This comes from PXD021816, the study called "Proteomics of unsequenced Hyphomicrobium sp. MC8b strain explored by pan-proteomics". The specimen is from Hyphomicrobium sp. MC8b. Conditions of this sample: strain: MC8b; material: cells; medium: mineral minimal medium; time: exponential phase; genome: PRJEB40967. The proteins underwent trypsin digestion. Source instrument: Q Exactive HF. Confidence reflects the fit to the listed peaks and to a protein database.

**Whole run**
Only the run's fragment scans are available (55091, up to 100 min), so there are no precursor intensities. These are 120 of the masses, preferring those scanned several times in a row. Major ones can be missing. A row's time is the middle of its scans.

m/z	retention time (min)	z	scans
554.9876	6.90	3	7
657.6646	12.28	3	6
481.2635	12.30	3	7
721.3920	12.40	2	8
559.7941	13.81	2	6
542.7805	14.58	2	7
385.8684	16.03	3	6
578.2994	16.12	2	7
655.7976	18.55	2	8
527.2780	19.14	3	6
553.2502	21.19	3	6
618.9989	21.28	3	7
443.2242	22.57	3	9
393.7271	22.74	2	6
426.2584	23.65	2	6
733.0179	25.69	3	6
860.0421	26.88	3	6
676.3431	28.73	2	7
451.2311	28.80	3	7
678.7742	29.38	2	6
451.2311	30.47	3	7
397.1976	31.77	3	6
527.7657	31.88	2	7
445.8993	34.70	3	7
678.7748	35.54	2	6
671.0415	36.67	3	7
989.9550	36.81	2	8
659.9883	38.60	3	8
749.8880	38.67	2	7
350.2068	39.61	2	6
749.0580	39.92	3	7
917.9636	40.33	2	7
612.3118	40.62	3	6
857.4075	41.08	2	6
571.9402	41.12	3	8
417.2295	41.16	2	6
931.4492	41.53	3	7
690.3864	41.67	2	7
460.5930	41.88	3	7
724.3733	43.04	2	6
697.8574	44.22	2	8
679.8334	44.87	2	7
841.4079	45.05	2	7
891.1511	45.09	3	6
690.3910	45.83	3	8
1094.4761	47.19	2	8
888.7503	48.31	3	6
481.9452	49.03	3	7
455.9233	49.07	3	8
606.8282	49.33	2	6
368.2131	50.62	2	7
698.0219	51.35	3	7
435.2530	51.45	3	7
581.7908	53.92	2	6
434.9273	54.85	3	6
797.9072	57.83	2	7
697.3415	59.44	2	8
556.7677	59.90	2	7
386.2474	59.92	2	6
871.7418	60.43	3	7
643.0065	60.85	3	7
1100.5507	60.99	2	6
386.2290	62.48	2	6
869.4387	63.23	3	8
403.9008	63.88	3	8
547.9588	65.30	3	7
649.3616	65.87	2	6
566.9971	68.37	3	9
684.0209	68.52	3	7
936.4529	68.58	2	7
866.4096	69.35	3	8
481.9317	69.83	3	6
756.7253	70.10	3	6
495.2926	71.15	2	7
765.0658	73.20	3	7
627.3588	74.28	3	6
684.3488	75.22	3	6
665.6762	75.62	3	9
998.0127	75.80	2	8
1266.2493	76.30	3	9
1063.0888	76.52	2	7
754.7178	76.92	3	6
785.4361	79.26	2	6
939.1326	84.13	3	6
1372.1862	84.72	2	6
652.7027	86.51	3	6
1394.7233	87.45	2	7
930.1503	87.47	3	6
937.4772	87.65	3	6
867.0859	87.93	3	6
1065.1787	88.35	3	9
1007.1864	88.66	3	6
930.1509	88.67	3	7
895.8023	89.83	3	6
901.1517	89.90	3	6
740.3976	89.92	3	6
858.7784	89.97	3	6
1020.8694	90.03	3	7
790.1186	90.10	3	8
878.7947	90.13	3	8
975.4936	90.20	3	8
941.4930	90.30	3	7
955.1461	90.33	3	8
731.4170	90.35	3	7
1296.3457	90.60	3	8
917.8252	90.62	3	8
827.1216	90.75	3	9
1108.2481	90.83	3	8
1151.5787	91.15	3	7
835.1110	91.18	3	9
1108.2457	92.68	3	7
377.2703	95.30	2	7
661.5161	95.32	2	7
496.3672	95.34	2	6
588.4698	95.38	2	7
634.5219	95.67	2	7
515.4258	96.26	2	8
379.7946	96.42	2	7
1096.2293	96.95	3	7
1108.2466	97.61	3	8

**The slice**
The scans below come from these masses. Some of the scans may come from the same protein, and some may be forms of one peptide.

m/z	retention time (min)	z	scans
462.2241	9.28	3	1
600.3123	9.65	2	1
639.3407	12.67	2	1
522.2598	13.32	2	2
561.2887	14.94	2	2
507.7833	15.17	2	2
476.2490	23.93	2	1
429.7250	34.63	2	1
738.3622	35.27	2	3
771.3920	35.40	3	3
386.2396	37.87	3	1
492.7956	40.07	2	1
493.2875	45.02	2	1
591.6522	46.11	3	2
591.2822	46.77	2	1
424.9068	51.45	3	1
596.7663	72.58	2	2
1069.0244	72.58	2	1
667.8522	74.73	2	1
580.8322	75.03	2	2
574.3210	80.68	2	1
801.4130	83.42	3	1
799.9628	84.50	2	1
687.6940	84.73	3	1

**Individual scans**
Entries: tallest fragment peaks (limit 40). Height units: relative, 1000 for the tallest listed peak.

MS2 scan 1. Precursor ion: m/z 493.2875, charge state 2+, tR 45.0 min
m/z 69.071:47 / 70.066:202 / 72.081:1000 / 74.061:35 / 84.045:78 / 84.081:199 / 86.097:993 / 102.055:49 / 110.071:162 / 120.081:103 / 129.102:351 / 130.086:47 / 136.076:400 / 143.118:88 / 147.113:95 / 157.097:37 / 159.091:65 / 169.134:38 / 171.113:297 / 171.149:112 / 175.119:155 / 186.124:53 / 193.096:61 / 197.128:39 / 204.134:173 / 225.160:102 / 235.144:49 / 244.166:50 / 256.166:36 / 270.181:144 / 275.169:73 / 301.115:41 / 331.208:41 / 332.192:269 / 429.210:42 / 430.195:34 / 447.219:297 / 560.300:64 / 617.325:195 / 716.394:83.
Top hit: IGVVGLN(deam)GAGK, probability 99%
Interpreted peaks: 72.081 = imm(V), 84.081 = imm(K-NH3), 86.097 = imm(L/I), 129.102 = y1-H2O, 130.086 = y1-NH3, 143.118 = a2, 147.113 = y1, 157.097 = internal GV, 171.113 = b2, 186.124 = y2-H2O, 204.134 = y2, 256.166 = internal GVV, 270.181 = b3, 275.169 = y3, 301.115 = internal N(deam)GAG, 332.192 = y4, 430.195 = y5-NH3, 447.219 = y5, 560.300 = y6, 617.325 = y7, 716.394 = y8

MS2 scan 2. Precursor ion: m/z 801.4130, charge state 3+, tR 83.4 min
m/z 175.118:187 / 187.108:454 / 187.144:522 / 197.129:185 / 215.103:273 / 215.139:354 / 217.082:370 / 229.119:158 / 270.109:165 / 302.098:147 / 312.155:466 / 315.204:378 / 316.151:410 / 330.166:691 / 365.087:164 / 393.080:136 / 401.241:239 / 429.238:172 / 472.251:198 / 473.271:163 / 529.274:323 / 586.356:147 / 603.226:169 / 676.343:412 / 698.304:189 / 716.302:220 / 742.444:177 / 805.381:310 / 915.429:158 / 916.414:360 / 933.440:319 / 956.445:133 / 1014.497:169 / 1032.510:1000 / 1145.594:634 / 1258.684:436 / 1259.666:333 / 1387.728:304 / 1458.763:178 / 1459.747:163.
Top hit: ITDVLDADTAELIVQEFGHTSK, probability 90%
Interpreted peaks: 187.108 = internal DV-CO, 187.144 = a2, 197.129 = b2-H2O, 215.103 = internal DV, 215.139 = b2, 217.082 = internal TD, 229.119 = internal LD, 302.098 = internal DAD, 312.155 = b3-H2O, 316.151 = internal TDV, 330.166 = b3, 401.241 = a4, 429.238 = b4, 472.251 = y4, 529.274 = y5, 676.343 = y6, 805.381 = y7, 915.429 = y8-H2O, 916.414 = y8-NH3, 933.440 = y8, 1014.497 = y9-H2O, 1032.510 = y9, 1145.594 = y10, 1258.684 = y11, 1387.728 = y12, 1458.763 = y13

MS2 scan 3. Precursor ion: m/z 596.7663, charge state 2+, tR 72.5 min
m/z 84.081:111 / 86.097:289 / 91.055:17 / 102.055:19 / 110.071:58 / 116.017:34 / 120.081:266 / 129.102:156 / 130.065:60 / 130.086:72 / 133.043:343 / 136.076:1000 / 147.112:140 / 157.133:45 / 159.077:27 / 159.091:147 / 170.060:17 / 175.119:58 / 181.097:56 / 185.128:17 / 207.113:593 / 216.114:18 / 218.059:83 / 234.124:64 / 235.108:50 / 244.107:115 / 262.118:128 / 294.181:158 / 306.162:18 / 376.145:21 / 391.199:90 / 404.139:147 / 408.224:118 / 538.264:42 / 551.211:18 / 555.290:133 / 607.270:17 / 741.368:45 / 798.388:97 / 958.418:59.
Top hit: AYC(cam)GWFNFK, probability 99%
Interpreted peaks: 84.081 = imm(K-NH3), 120.081 = imm(F), 129.102 = y1-H2O, 130.086 = y1-NH3, 133.043 = imm(C(cam)), 136.076 = imm(Y), 147.112 = y1, 159.091 = imm(W), 207.113 = a2, 216.114 = internal GW-CO, 218.059 = internal C(cam)G, 234.124 = internal FN-CO, 235.108 = b2, 244.107 = internal GW, 262.118 = internal FN, 294.181 = y2, 391.199 = y3-NH3, 404.139 = internal C(cam)GW, 408.224 = y3, 538.264 = y4-NH3, 555.290 = y4, 741.368 = y5, 798.388 = y6, 958.418 = y7

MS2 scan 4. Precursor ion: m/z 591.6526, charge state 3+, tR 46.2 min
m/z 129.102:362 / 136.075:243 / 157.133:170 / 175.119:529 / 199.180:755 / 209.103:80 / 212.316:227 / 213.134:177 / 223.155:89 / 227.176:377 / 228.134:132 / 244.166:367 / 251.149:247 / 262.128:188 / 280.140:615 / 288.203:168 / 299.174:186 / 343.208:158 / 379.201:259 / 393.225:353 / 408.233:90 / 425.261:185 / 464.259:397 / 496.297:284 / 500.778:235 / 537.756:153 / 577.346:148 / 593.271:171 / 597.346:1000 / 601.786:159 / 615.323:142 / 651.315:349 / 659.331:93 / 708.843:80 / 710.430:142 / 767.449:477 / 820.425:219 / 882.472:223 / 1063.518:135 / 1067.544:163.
Top hit: AAHLAIEGGADGITAHLR, probability 99%
Interpreted peaks: 175.119 = y1, 209.103 = internal AH, 213.134 = y3++, 223.155 = internal HL-CO, 251.149 = internal HL, 262.128 = b3-H2O, 280.140 = b3, 288.203 = y2, 299.174 = y5++, 393.225 = b4, 408.233 = y3-NH3, 425.261 = y3, 464.259 = b5, 496.297 = y4, 577.346 = b6, 597.346 = y5, 710.430 = y6, 767.449 = y7, 820.425 = b9, 882.472 = y8, 1063.518 = b12, 1067.544 = y11

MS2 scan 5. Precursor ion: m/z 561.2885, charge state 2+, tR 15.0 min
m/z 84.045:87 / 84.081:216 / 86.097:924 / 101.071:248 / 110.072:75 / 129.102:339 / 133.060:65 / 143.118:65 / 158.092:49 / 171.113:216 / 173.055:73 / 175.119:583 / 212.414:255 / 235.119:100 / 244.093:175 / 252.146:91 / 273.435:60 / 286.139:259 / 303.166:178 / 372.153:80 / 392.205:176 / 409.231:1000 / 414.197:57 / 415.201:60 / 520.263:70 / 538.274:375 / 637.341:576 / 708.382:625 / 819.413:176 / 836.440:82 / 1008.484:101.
Top hit: LGDQAVEPHR, probability 99%
Interpreted peaks: 84.045 = imm(E-H2O), 86.097 = imm(L/I), 101.071 = imm(Q), 110.072 = imm(H), 143.118 = a2, 158.092 = y1-NH3, 171.113 = b2, 173.055 = internal GD, 175.119 = y1, 235.119 = internal PH, 244.093 = internal DQ, 286.139 = b3, 372.153 = internal GDQA, 392.205 = y3-NH3, 409.231 = y3, 414.197 = b4, 520.263 = y4-H2O, 538.274 = y4, 637.341 = y5, 708.382 = y6, 819.413 = y7-NH3, 836.440 = y7, 1008.484 = y9

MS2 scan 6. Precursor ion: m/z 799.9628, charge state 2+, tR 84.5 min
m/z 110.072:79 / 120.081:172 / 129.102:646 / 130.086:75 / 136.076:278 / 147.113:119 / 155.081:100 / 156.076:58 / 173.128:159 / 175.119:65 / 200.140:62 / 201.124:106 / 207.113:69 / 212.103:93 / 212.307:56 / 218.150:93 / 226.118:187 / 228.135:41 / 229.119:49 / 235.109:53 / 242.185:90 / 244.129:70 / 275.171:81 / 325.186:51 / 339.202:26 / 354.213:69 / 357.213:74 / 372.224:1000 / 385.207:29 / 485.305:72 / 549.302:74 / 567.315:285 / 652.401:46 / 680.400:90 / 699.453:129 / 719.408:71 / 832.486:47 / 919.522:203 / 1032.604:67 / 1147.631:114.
Top hit: (pyro)-QVLKDISLSFLPGAK, probability 99%
Interpreted peaks: 120.081 = imm(F), 129.102 = y1-H2O, 130.086 = y1-NH3, 147.113 = y1, 155.081 = internal PG, 200.140 = y2-H2O, 201.124 = y2-NH3, 207.113 = internal SF-CO, 218.150 = y2, 226.118 = internal PGA, 229.119 = internal DI, 235.109 = internal SF, 242.185 = internal LK, 244.129 = internal KD, 275.171 = y3, 339.202 = internal LPGA, 354.213 = y4-H2O, 357.213 = internal LKD, 372.224 = y4, 485.305 = y5, 549.302 = b5-H2O, 567.315 = b5, 652.401 = a6, 680.400 = b6, 719.408 = y7, 832.486 = y8, 919.522 = y9, 1032.604 = y10, 1147.631 = y11

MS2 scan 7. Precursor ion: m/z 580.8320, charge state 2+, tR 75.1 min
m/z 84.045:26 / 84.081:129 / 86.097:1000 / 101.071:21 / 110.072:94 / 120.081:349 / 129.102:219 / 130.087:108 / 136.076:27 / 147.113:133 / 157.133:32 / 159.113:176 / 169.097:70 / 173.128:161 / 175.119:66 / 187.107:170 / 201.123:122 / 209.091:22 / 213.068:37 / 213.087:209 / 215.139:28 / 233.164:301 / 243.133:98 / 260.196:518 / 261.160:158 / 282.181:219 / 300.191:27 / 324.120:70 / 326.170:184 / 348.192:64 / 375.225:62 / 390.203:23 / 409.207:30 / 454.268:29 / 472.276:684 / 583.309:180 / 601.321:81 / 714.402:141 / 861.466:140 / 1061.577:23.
Top hit: VSLFIEPDIK, probability 99%
Interpreted peaks: 84.045 = imm(E-H2O), 84.081 = imm(K-NH3), 86.097 = imm(L/I), 120.081 = imm(F), 129.102 = y1-H2O, 130.087 = y1-NH3, 147.113 = y1, 159.113 = a2, 169.097 = b2-H2O, 173.128 = internal SL-CO, 187.107 = b2, 201.123 = internal SL, 213.087 = internal PD, 215.139 = internal IE-CO, 233.164 = internal LF-CO, 243.133 = internal IE, 260.196 = y2, 261.160 = internal LF, 282.181 = b3-H2O, 300.191 = b3, 326.170 = internal PDI, 348.192 = internal SLF, 375.225 = y3, 390.203 = internal FIE, 454.268 = y4-H2O, 472.276 = y4, 583.309 = y5-H2O, 601.321 = y5, 714.402 = y6, 861.466 = y7, 1061.577 = y9

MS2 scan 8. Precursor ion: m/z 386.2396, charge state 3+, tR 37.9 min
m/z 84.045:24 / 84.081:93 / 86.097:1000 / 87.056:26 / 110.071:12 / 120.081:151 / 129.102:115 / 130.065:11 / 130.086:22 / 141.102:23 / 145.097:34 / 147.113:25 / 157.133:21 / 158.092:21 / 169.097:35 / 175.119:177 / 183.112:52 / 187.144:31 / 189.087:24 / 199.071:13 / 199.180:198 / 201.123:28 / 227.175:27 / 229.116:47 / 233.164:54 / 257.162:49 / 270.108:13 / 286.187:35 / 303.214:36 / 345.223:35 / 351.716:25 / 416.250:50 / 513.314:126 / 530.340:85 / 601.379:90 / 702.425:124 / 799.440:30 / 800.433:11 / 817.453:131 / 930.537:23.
Top hit: ILLDTANIKR, probability 99%
Interpreted peaks: 84.081 = imm(K-NH3), 86.097 = imm(L/I), 87.056 = imm(N), 158.092 = y1-NH3, 175.119 = y1, 199.180 = a2, 201.123 = internal LD-CO, 227.175 = b2, 229.116 = internal LD, 257.162 = y4-NH3++, 286.187 = y2-NH3, 303.214 = y2, 351.716 = y6++, 513.314 = y4-NH3, 530.340 = y4, 601.379 = y5, 702.425 = y6, 799.440 = y7-H2O, 800.433 = y7-NH3, 817.453 = y7, 930.537 = y8

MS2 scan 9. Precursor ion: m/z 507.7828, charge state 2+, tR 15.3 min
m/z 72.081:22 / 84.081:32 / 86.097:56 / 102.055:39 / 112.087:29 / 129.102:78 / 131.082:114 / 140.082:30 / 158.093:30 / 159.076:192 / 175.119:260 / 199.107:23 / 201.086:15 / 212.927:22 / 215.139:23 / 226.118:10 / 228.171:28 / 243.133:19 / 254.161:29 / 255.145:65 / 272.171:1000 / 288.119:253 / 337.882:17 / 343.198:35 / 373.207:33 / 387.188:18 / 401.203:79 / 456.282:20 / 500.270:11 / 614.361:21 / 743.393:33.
Top hit: ASIQ(deam)IATGPR, probability 35%
Interpreted peaks: 86.097 = imm(L/I), 112.087 = imm(R-NH3), 131.082 = a2, 158.093 = y1-NH3, 159.076 = b2, 175.119 = y1, 215.139 = internal IQ(deam)-CO, 243.133 = internal IQ(deam), 254.161 = y2-H2O, 255.145 = y2-NH3, 272.171 = y2, 343.198 = internal IATG, 373.207 = a4, 401.203 = b4, 614.361 = y6, 743.393 = b8

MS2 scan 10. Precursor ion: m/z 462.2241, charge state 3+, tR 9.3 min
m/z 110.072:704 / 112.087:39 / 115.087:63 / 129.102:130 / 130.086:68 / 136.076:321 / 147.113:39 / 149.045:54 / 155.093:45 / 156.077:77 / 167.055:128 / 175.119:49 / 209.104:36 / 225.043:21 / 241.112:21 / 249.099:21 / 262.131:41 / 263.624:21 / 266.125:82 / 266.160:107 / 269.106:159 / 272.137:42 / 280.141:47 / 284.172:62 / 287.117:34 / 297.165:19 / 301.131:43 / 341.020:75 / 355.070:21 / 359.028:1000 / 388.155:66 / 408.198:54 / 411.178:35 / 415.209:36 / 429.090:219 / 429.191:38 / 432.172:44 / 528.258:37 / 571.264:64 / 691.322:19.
Top hit: AAHQYVYHMHK, probability 99%
Interpreted peaks: 110.072 = imm(H), 115.087 = a2, 129.102 = y1-H2O, 130.086 = y1-NH3, 136.076 = imm(Y), 147.113 = y1, 262.131 = b3-H2O, 266.160 = y2-H2O, 280.141 = b3, 284.172 = y2, 408.198 = b4, 415.209 = y3, 429.191 = internal HQY, 432.172 = internal YHM, 528.258 = internal HQYV, 571.264 = b5

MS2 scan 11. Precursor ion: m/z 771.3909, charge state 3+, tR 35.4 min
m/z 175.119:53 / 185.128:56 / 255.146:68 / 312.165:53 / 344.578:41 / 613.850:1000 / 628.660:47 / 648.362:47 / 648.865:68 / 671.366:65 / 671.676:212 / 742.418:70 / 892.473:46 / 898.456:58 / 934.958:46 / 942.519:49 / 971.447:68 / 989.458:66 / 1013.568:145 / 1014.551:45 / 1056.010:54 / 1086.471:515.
Top hit: LADEAGREEN(deam)GRASIQIATGPR, probability 90%
Interpreted peaks: 175.119 = y1, 185.128 = b2, 255.146 = y2-NH3, 312.165 = y3-NH3, 613.850 = y12++, 671.366 = y13++, 671.676 = y19+++, 742.418 = y7, 898.456 = y17-NH3++, 942.519 = y9, 971.447 = b9, 1013.568 = y10, 1056.010 = y20-NH3++, 1086.471 = b10

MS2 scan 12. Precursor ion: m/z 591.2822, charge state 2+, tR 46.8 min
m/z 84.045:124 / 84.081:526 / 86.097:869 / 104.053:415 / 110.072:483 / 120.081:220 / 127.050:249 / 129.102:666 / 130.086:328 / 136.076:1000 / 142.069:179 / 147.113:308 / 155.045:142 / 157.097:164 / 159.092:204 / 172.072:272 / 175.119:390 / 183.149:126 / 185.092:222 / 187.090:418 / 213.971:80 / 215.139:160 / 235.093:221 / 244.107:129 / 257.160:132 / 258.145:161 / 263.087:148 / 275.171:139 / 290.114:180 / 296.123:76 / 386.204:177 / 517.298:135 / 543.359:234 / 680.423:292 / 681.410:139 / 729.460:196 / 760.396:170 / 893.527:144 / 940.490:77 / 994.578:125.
Top hit: GNYSGWLEQK, probability 99%
Interpreted peaks: 84.045 = imm(E-H2O), 84.081 = imm(K-NH3), 86.097 = imm(L/I), 129.102 = y1-H2O, 130.086 = y1-NH3, 136.076 = imm(Y), 147.113 = y1, 155.045 = b2-NH3, 159.092 = imm(W), 172.072 = b2, 257.160 = y2-H2O, 258.145 = y2-NH3, 275.171 = y2, 386.204 = y3-H2O, 517.298 = y4, 760.396 = y6

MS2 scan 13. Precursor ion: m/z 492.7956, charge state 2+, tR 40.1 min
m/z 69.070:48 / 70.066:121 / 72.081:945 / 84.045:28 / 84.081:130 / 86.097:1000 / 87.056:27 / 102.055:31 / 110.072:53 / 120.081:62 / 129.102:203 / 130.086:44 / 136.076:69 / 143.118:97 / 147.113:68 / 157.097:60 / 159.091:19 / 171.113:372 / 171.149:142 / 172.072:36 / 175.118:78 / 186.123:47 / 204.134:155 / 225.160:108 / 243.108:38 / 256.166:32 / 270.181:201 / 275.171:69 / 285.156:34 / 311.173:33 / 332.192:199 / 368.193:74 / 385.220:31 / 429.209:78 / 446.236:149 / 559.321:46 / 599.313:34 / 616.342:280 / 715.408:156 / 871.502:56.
Against scan 1, this peptide measures about 0.98 Da lighter. Shared peaks include that scan's b2, b3, y1, y2, y3 and y4. Shifted by that mass: scan 1's y5 to 446.236, y6 to 559.321, y7 to 616.342, y8 to 715.408.
Top hit: IGVVGLNGAGK, probability 99%
Interpreted peaks: 72.081 = imm(V), 84.081 = imm(K-NH3), 86.097 = imm(L/I), 87.056 = imm(N), 129.102 = y1-H2O, 130.086 = y1-NH3, 143.118 = a2, 147.113 = y1, 157.097 = internal GV, 171.113 = b2, 172.072 = internal NG, 186.123 = y2-H2O, 204.134 = y2, 243.108 = internal NGA, 256.166 = internal GVV, 270.181 = b3, 275.171 = y3, 285.156 = internal GLN, 332.192 = y4, 429.209 = y5-NH3, 446.236 = y5, 559.321 = y6, 599.313 = y7-NH3, 616.342 = y7, 715.408 = y8, 871.502 = y10

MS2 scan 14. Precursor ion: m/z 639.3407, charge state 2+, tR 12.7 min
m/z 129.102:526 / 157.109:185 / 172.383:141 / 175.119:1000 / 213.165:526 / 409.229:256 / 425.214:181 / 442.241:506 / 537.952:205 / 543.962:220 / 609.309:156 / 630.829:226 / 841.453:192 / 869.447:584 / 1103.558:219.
Against scan 5, the neutral mass is about 156.10 Da heavier. Recurring here: scan 5's y1 and y3. Shifted by that mass: that scan's b3 to 442.241 (b4 here).
Top hit: RLGDQAVEPHR, probability 90%
Interpreted peaks: 157.109 = y1-H2O, 175.119 = y1, 409.229 = y3, 425.214 = b4-NH3, 442.241 = b4, 630.829 = p-NH3++, 841.453 = a8, 869.447 = b8, 1103.558 = b10

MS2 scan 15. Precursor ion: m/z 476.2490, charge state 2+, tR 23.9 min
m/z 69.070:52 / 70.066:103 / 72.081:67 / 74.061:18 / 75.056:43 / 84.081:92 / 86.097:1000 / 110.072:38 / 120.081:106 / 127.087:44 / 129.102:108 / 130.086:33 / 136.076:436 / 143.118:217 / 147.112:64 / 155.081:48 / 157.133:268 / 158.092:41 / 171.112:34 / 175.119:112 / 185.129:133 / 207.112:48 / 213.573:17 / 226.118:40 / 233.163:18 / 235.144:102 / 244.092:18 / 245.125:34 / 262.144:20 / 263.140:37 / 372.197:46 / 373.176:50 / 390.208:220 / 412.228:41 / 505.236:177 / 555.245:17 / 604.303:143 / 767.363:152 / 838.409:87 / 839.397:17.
Top hit: IAYVDQSR, probability 99%
Interpreted peaks: 72.081 = imm(V), 86.097 = imm(L/I), 136.076 = imm(Y), 157.133 = a2, 158.092 = y1-NH3, 175.119 = y1, 185.129 = b2, 235.144 = internal YV-CO, 244.092 = internal DQ, 245.125 = y2-NH3, 263.140 = internal YV, 372.197 = y3-H2O, 390.208 = y3, 505.236 = y4, 604.303 = y5, 767.363 = y6, 838.409 = y7

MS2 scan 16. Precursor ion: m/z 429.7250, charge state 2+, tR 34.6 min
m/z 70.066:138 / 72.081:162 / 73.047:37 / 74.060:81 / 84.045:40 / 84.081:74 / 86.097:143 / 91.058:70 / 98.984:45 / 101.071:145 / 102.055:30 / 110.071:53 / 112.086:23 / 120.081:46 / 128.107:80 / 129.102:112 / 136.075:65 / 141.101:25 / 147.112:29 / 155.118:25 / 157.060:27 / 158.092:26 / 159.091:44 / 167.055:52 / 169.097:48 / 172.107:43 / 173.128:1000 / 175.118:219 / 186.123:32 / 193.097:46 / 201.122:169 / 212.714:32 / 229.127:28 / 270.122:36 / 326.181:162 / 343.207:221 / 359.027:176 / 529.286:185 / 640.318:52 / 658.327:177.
Top hit: TVEWPAR, probability 90%
Interpreted peaks: 70.066 = imm(P), 72.081 = imm(V), 74.060 = a1, 84.045 = imm(E-H2O), 102.055 = imm(E), 112.086 = imm(R-NH3), 141.101 = internal PA-CO, 158.092 = y1-NH3, 159.091 = imm(W), 169.097 = internal PA, 173.128 = a2, 175.118 = y1, 201.122 = b2, 229.127 = y2-NH3, 326.181 = y3-NH3, 343.207 = y3, 529.286 = y4, 640.318 = y5-H2O, 658.327 = y5

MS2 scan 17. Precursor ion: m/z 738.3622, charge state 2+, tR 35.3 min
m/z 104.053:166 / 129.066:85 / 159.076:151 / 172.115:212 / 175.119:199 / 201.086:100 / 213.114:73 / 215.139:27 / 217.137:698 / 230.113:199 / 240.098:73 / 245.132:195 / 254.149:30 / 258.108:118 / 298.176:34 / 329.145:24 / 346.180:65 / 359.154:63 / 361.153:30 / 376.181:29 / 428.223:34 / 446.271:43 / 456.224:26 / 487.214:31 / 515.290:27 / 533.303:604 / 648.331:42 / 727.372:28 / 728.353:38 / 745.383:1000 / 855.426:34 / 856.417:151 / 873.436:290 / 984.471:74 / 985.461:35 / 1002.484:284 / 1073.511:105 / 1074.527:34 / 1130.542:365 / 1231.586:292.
Top hit: MLTGAEQPDSGSIR(me), probability 30%
Interpreted peaks: 104.053 = imm(M), 129.066 = internal GA, 159.076 = internal TG, 201.086 = internal AE, 215.139 = internal LT, 217.137 = a2, 230.113 = internal TGA, 240.098 = internal EQ-H2O, 245.132 = b2, 258.108 = internal EQ, 329.145 = internal AEQ, 346.180 = b3, 359.154 = internal TGAE, 428.223 = y8-H2O++, 446.271 = y4, 456.224 = b5-H2O, 515.290 = y5-H2O, 533.303 = y5, 648.331 = y6, 727.372 = y7-H2O, 728.353 = y7-NH3, 745.383 = y7, 855.426 = y8-H2O, 856.417 = y8-NH3, 873.436 = y8, 984.471 = y9-H2O, 985.461 = y9-NH3, 1002.484 = y9, 1073.511 = y10, 1130.542 = y11, 1231.586 = y12

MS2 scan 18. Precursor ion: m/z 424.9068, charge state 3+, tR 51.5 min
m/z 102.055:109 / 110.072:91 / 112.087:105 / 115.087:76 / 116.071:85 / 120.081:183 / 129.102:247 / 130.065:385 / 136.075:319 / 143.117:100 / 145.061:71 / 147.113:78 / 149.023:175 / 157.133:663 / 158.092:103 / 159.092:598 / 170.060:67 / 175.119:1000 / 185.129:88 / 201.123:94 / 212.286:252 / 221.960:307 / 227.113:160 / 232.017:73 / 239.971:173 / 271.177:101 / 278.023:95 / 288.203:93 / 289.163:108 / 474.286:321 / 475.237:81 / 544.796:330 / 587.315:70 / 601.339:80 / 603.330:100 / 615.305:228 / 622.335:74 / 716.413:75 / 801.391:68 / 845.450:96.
Top hit: ALSRELEWIR, probability 99%
Interpreted peaks: 102.055 = imm(E), 112.087 = imm(R-NH3), 157.133 = a2, 158.092 = y1-NH3, 159.092 = imm(W), 175.119 = y1, 185.129 = b2, 201.123 = internal LS, 271.177 = y2-NH3, 288.203 = y2, 474.286 = y3, 544.796 = y8++, 601.339 = y9++, 603.330 = y4, 716.413 = y5, 845.450 = y6

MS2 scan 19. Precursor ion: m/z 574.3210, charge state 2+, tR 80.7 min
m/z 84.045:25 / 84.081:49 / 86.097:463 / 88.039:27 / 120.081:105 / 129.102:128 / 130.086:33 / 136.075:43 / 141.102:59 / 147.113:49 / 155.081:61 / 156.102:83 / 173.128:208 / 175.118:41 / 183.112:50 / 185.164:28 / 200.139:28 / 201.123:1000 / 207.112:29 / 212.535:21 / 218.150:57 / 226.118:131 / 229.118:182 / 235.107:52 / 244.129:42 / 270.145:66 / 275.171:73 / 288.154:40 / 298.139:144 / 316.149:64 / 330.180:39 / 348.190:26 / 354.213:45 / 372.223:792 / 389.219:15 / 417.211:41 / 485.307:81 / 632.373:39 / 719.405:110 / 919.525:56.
Relative to scan 6, this peptide measures about 451.28 Da lighter. Recurring here: scan 6's y1, y2, y3, y4, y5, y7 and y9. Shifted by that mass: scan 6's b6 to 229.118 (b2 here).
Top hit: DISLSFLPGAK, probability 99%
Interpreted peaks: 84.081 = imm(K-NH3), 86.097 = imm(L/I), 88.039 = a1, 120.081 = imm(F), 129.102 = y1-H2O, 130.086 = y1-NH3, 147.113 = y1, 155.081 = internal PG, 200.139 = y2-H2O, 201.123 = a2, 207.112 = internal SF-CO, 218.150 = y2, 226.118 = internal PGA, 229.118 = b2, 235.107 = internal SF, 275.171 = y3, 288.154 = a3, 298.139 = b3-H2O, 316.149 = b3, 330.180 = internal LSF-H2O, 348.190 = internal LSF, 354.213 = y4-H2O, 372.223 = y4, 485.307 = y5, 632.373 = y6, 719.405 = y7, 919.525 = y9

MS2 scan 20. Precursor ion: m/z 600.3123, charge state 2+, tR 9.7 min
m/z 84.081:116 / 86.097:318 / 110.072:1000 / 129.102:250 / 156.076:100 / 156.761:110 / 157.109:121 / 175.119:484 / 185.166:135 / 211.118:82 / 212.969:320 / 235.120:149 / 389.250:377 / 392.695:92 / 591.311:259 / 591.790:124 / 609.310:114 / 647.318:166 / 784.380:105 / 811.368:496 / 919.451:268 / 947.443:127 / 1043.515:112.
Top hit: RHISDSDITR, probability 70%
Interpreted peaks: 86.097 = imm(L/I), 110.072 = imm(H), 157.109 = y1-H2O, 175.119 = y1, 389.250 = y3, 591.311 = y5, 591.790 = p-NH3++, 609.310 = b5, 811.368 = b7, 1043.515 = y9

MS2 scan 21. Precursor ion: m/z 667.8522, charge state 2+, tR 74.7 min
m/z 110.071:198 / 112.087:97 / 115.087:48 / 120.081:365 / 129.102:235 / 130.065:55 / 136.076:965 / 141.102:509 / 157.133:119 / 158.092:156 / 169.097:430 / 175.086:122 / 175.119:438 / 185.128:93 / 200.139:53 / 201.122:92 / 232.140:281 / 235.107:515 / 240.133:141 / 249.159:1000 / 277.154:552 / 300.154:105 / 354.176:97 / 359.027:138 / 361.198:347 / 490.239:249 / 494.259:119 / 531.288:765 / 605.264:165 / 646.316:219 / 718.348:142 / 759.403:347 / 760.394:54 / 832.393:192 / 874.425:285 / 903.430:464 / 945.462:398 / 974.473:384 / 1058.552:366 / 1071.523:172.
Top hit: LYLADLDGIEGR, probability 99%
Interpreted peaks: 112.087 = imm(R-NH3), 136.076 = imm(Y), 157.133 = internal LA-CO, 158.092 = y1-NH3, 175.119 = y1, 185.128 = internal LA, 232.140 = y2, 249.159 = a2, 277.154 = b2, 300.154 = internal LAD, 531.288 = y5, 646.316 = y6, 759.403 = y7, 874.425 = y8, 945.462 = y9, 1058.552 = y10

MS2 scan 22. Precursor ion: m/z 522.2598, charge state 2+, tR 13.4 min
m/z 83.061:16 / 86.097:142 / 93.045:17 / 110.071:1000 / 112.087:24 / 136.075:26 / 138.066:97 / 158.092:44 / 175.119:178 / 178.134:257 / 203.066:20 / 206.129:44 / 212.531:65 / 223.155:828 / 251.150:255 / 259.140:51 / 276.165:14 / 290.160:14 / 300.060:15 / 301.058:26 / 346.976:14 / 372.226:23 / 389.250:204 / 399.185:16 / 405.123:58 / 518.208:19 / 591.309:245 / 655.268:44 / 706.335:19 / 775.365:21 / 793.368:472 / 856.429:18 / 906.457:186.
Top hit: HISDSDITR, probability 99%
Interpreted peaks: 86.097 = imm(L/I), 110.071 = imm(H), 112.087 = imm(R-NH3), 158.092 = y1-NH3, 175.119 = y1, 203.066 = internal SD, 223.155 = a2, 251.150 = b2, 259.140 = y2-NH3, 276.165 = y2, 372.226 = y3-NH3, 389.250 = y3, 405.123 = internal SDSD, 591.309 = y5, 655.268 = b6, 706.335 = y6, 775.365 = y7-H2O, 793.368 = y7, 906.457 = y8

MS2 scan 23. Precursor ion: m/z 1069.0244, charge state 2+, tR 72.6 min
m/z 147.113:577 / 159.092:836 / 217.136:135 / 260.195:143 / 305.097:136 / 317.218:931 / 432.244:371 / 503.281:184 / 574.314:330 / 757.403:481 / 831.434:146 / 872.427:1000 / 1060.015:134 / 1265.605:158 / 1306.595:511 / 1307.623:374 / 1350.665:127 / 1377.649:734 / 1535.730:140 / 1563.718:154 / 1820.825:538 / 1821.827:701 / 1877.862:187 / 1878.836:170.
Top hit: IMAGRIDDFTGEAWAADGIK, probability 99%
Interpreted peaks: 147.113 = y1, 159.092 = imm(W), 217.136 = a2, 260.195 = y2, 317.218 = y3, 432.244 = y4, 503.281 = y5, 574.314 = y6, 757.403 = b7, 831.434 = y8, 872.427 = b8, 1060.015 = p-H2O++, 1265.605 = y12, 1306.595 = b12, 1377.649 = b13, 1535.730 = a14, 1563.718 = b14, 1820.825 = b17, 1821.827 = b17 isotope, 1877.862 = b18

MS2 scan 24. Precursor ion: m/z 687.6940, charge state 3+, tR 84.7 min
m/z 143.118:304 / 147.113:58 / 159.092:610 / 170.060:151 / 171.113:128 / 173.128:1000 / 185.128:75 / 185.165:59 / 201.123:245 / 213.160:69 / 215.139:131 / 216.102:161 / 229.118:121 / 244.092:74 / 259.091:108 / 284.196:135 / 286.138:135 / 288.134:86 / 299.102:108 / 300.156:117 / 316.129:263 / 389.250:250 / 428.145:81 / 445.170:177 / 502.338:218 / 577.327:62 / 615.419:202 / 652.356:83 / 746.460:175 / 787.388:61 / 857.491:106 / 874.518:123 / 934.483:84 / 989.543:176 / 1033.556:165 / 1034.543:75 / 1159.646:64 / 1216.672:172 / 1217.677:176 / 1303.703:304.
Top hit: TVWEEISGGLDQMLLGGKK, probability 99%
Interpreted peaks: 143.118 = internal GL-CO, 147.113 = y1, 159.092 = imm(W), 171.113 = internal GL, 173.128 = a2, 201.123 = b2, 229.118 = internal LD, 244.092 = internal DQ, 259.091 = internal EE, 284.196 = internal LLG, 286.138 = internal GLD, 288.134 = internal WE-CO, 316.129 = internal WE, 389.250 = y4, 445.170 = internal WEE, 502.338 = y5, 615.419 = y6, 652.356 = y13++, 746.460 = y7, 857.491 = y8-NH3, 874.518 = y8, 989.543 = y9, 1159.646 = y11, 1216.672 = y12, 1217.677 = y12 isotope, 1303.703 = y13

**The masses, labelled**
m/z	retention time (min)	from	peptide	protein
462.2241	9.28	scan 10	AAHQYVYHMHK	ettA
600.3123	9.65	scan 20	RHISDSDITR (uncertain)	pdxJ, if the peptide is right
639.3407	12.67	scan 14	RLGDQAVEPHR	ettA
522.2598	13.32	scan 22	HISDSDITR	pdxJ
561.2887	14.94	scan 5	LGDQAVEPHR	ettA
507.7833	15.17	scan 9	ASIQ(deam)IATGPR (only a guess)	ettA, if the peptide is right
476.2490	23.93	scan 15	IAYVDQSR	ettA
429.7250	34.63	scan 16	TVEWPAR	-
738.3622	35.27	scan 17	MLTGAEQPDSGSIR(me) (only a guess)	a variant or close relative of ettA, if the peptide is right
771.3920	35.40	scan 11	LADEAGREEN(deam)GRASIQIATGPR	ettA
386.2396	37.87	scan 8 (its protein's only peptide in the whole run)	ILLDTANIKR	LysR family transcriptional regulator, cys regulon transcriptional activator (A0A1I7MW67) (rests on one peptide)
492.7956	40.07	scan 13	IGVVGLNGAGK	a variant or close relative of ettA
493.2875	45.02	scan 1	IGVVGLN(deam)GAGK	a variant or close relative of ettA
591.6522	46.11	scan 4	AAHLAIEGGADGITAHLR	pdxJ
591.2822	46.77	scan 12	GNYSGWLEQK	ettA
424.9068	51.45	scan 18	ALSRELEWIR	ettA
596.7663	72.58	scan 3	AYC(cam)GWFNFK	ettA
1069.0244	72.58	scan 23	IMAGRIDDFTGEAWAADGIK	ettA
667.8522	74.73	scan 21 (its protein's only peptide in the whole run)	LYLADLDGIEGR	Phosphoribosylformimino-5-aminoimidazole carboxamide ribotide isomerase (A0A1I7NW05) (rests on one peptide)
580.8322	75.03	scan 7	VSLFIEPDIK	a variant or close relative of pdxJ
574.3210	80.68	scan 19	DISLSFLPGAK	ettA
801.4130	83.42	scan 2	ITDVLDADTAELIVQEFGHTSK	-
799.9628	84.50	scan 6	(pyro)-QVLKDISLSFLPGAK	ettA
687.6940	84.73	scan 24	TVWEEISGGLDQMLLGGKK	ettA

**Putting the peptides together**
- Scans 1, 3, 5, 6, 10, 11, 12, 13, 14, 15, 18, 19, 23 and 24: 13 peptides of Energy-dependent translational throttle protein EttA (ettA, A0A1I7NWI9, Hyphomicrobium facile) or of its close relatives. Scans 9 and 17 may belong here too.
- Scans 4, 7 and 22: 3 peptides of Pyridoxine 5'-phosphate synthase (pdxJ, A0A1I7N1T0, Hyphomicrobium facile) or of its close relatives. Scan 20 may belong here too.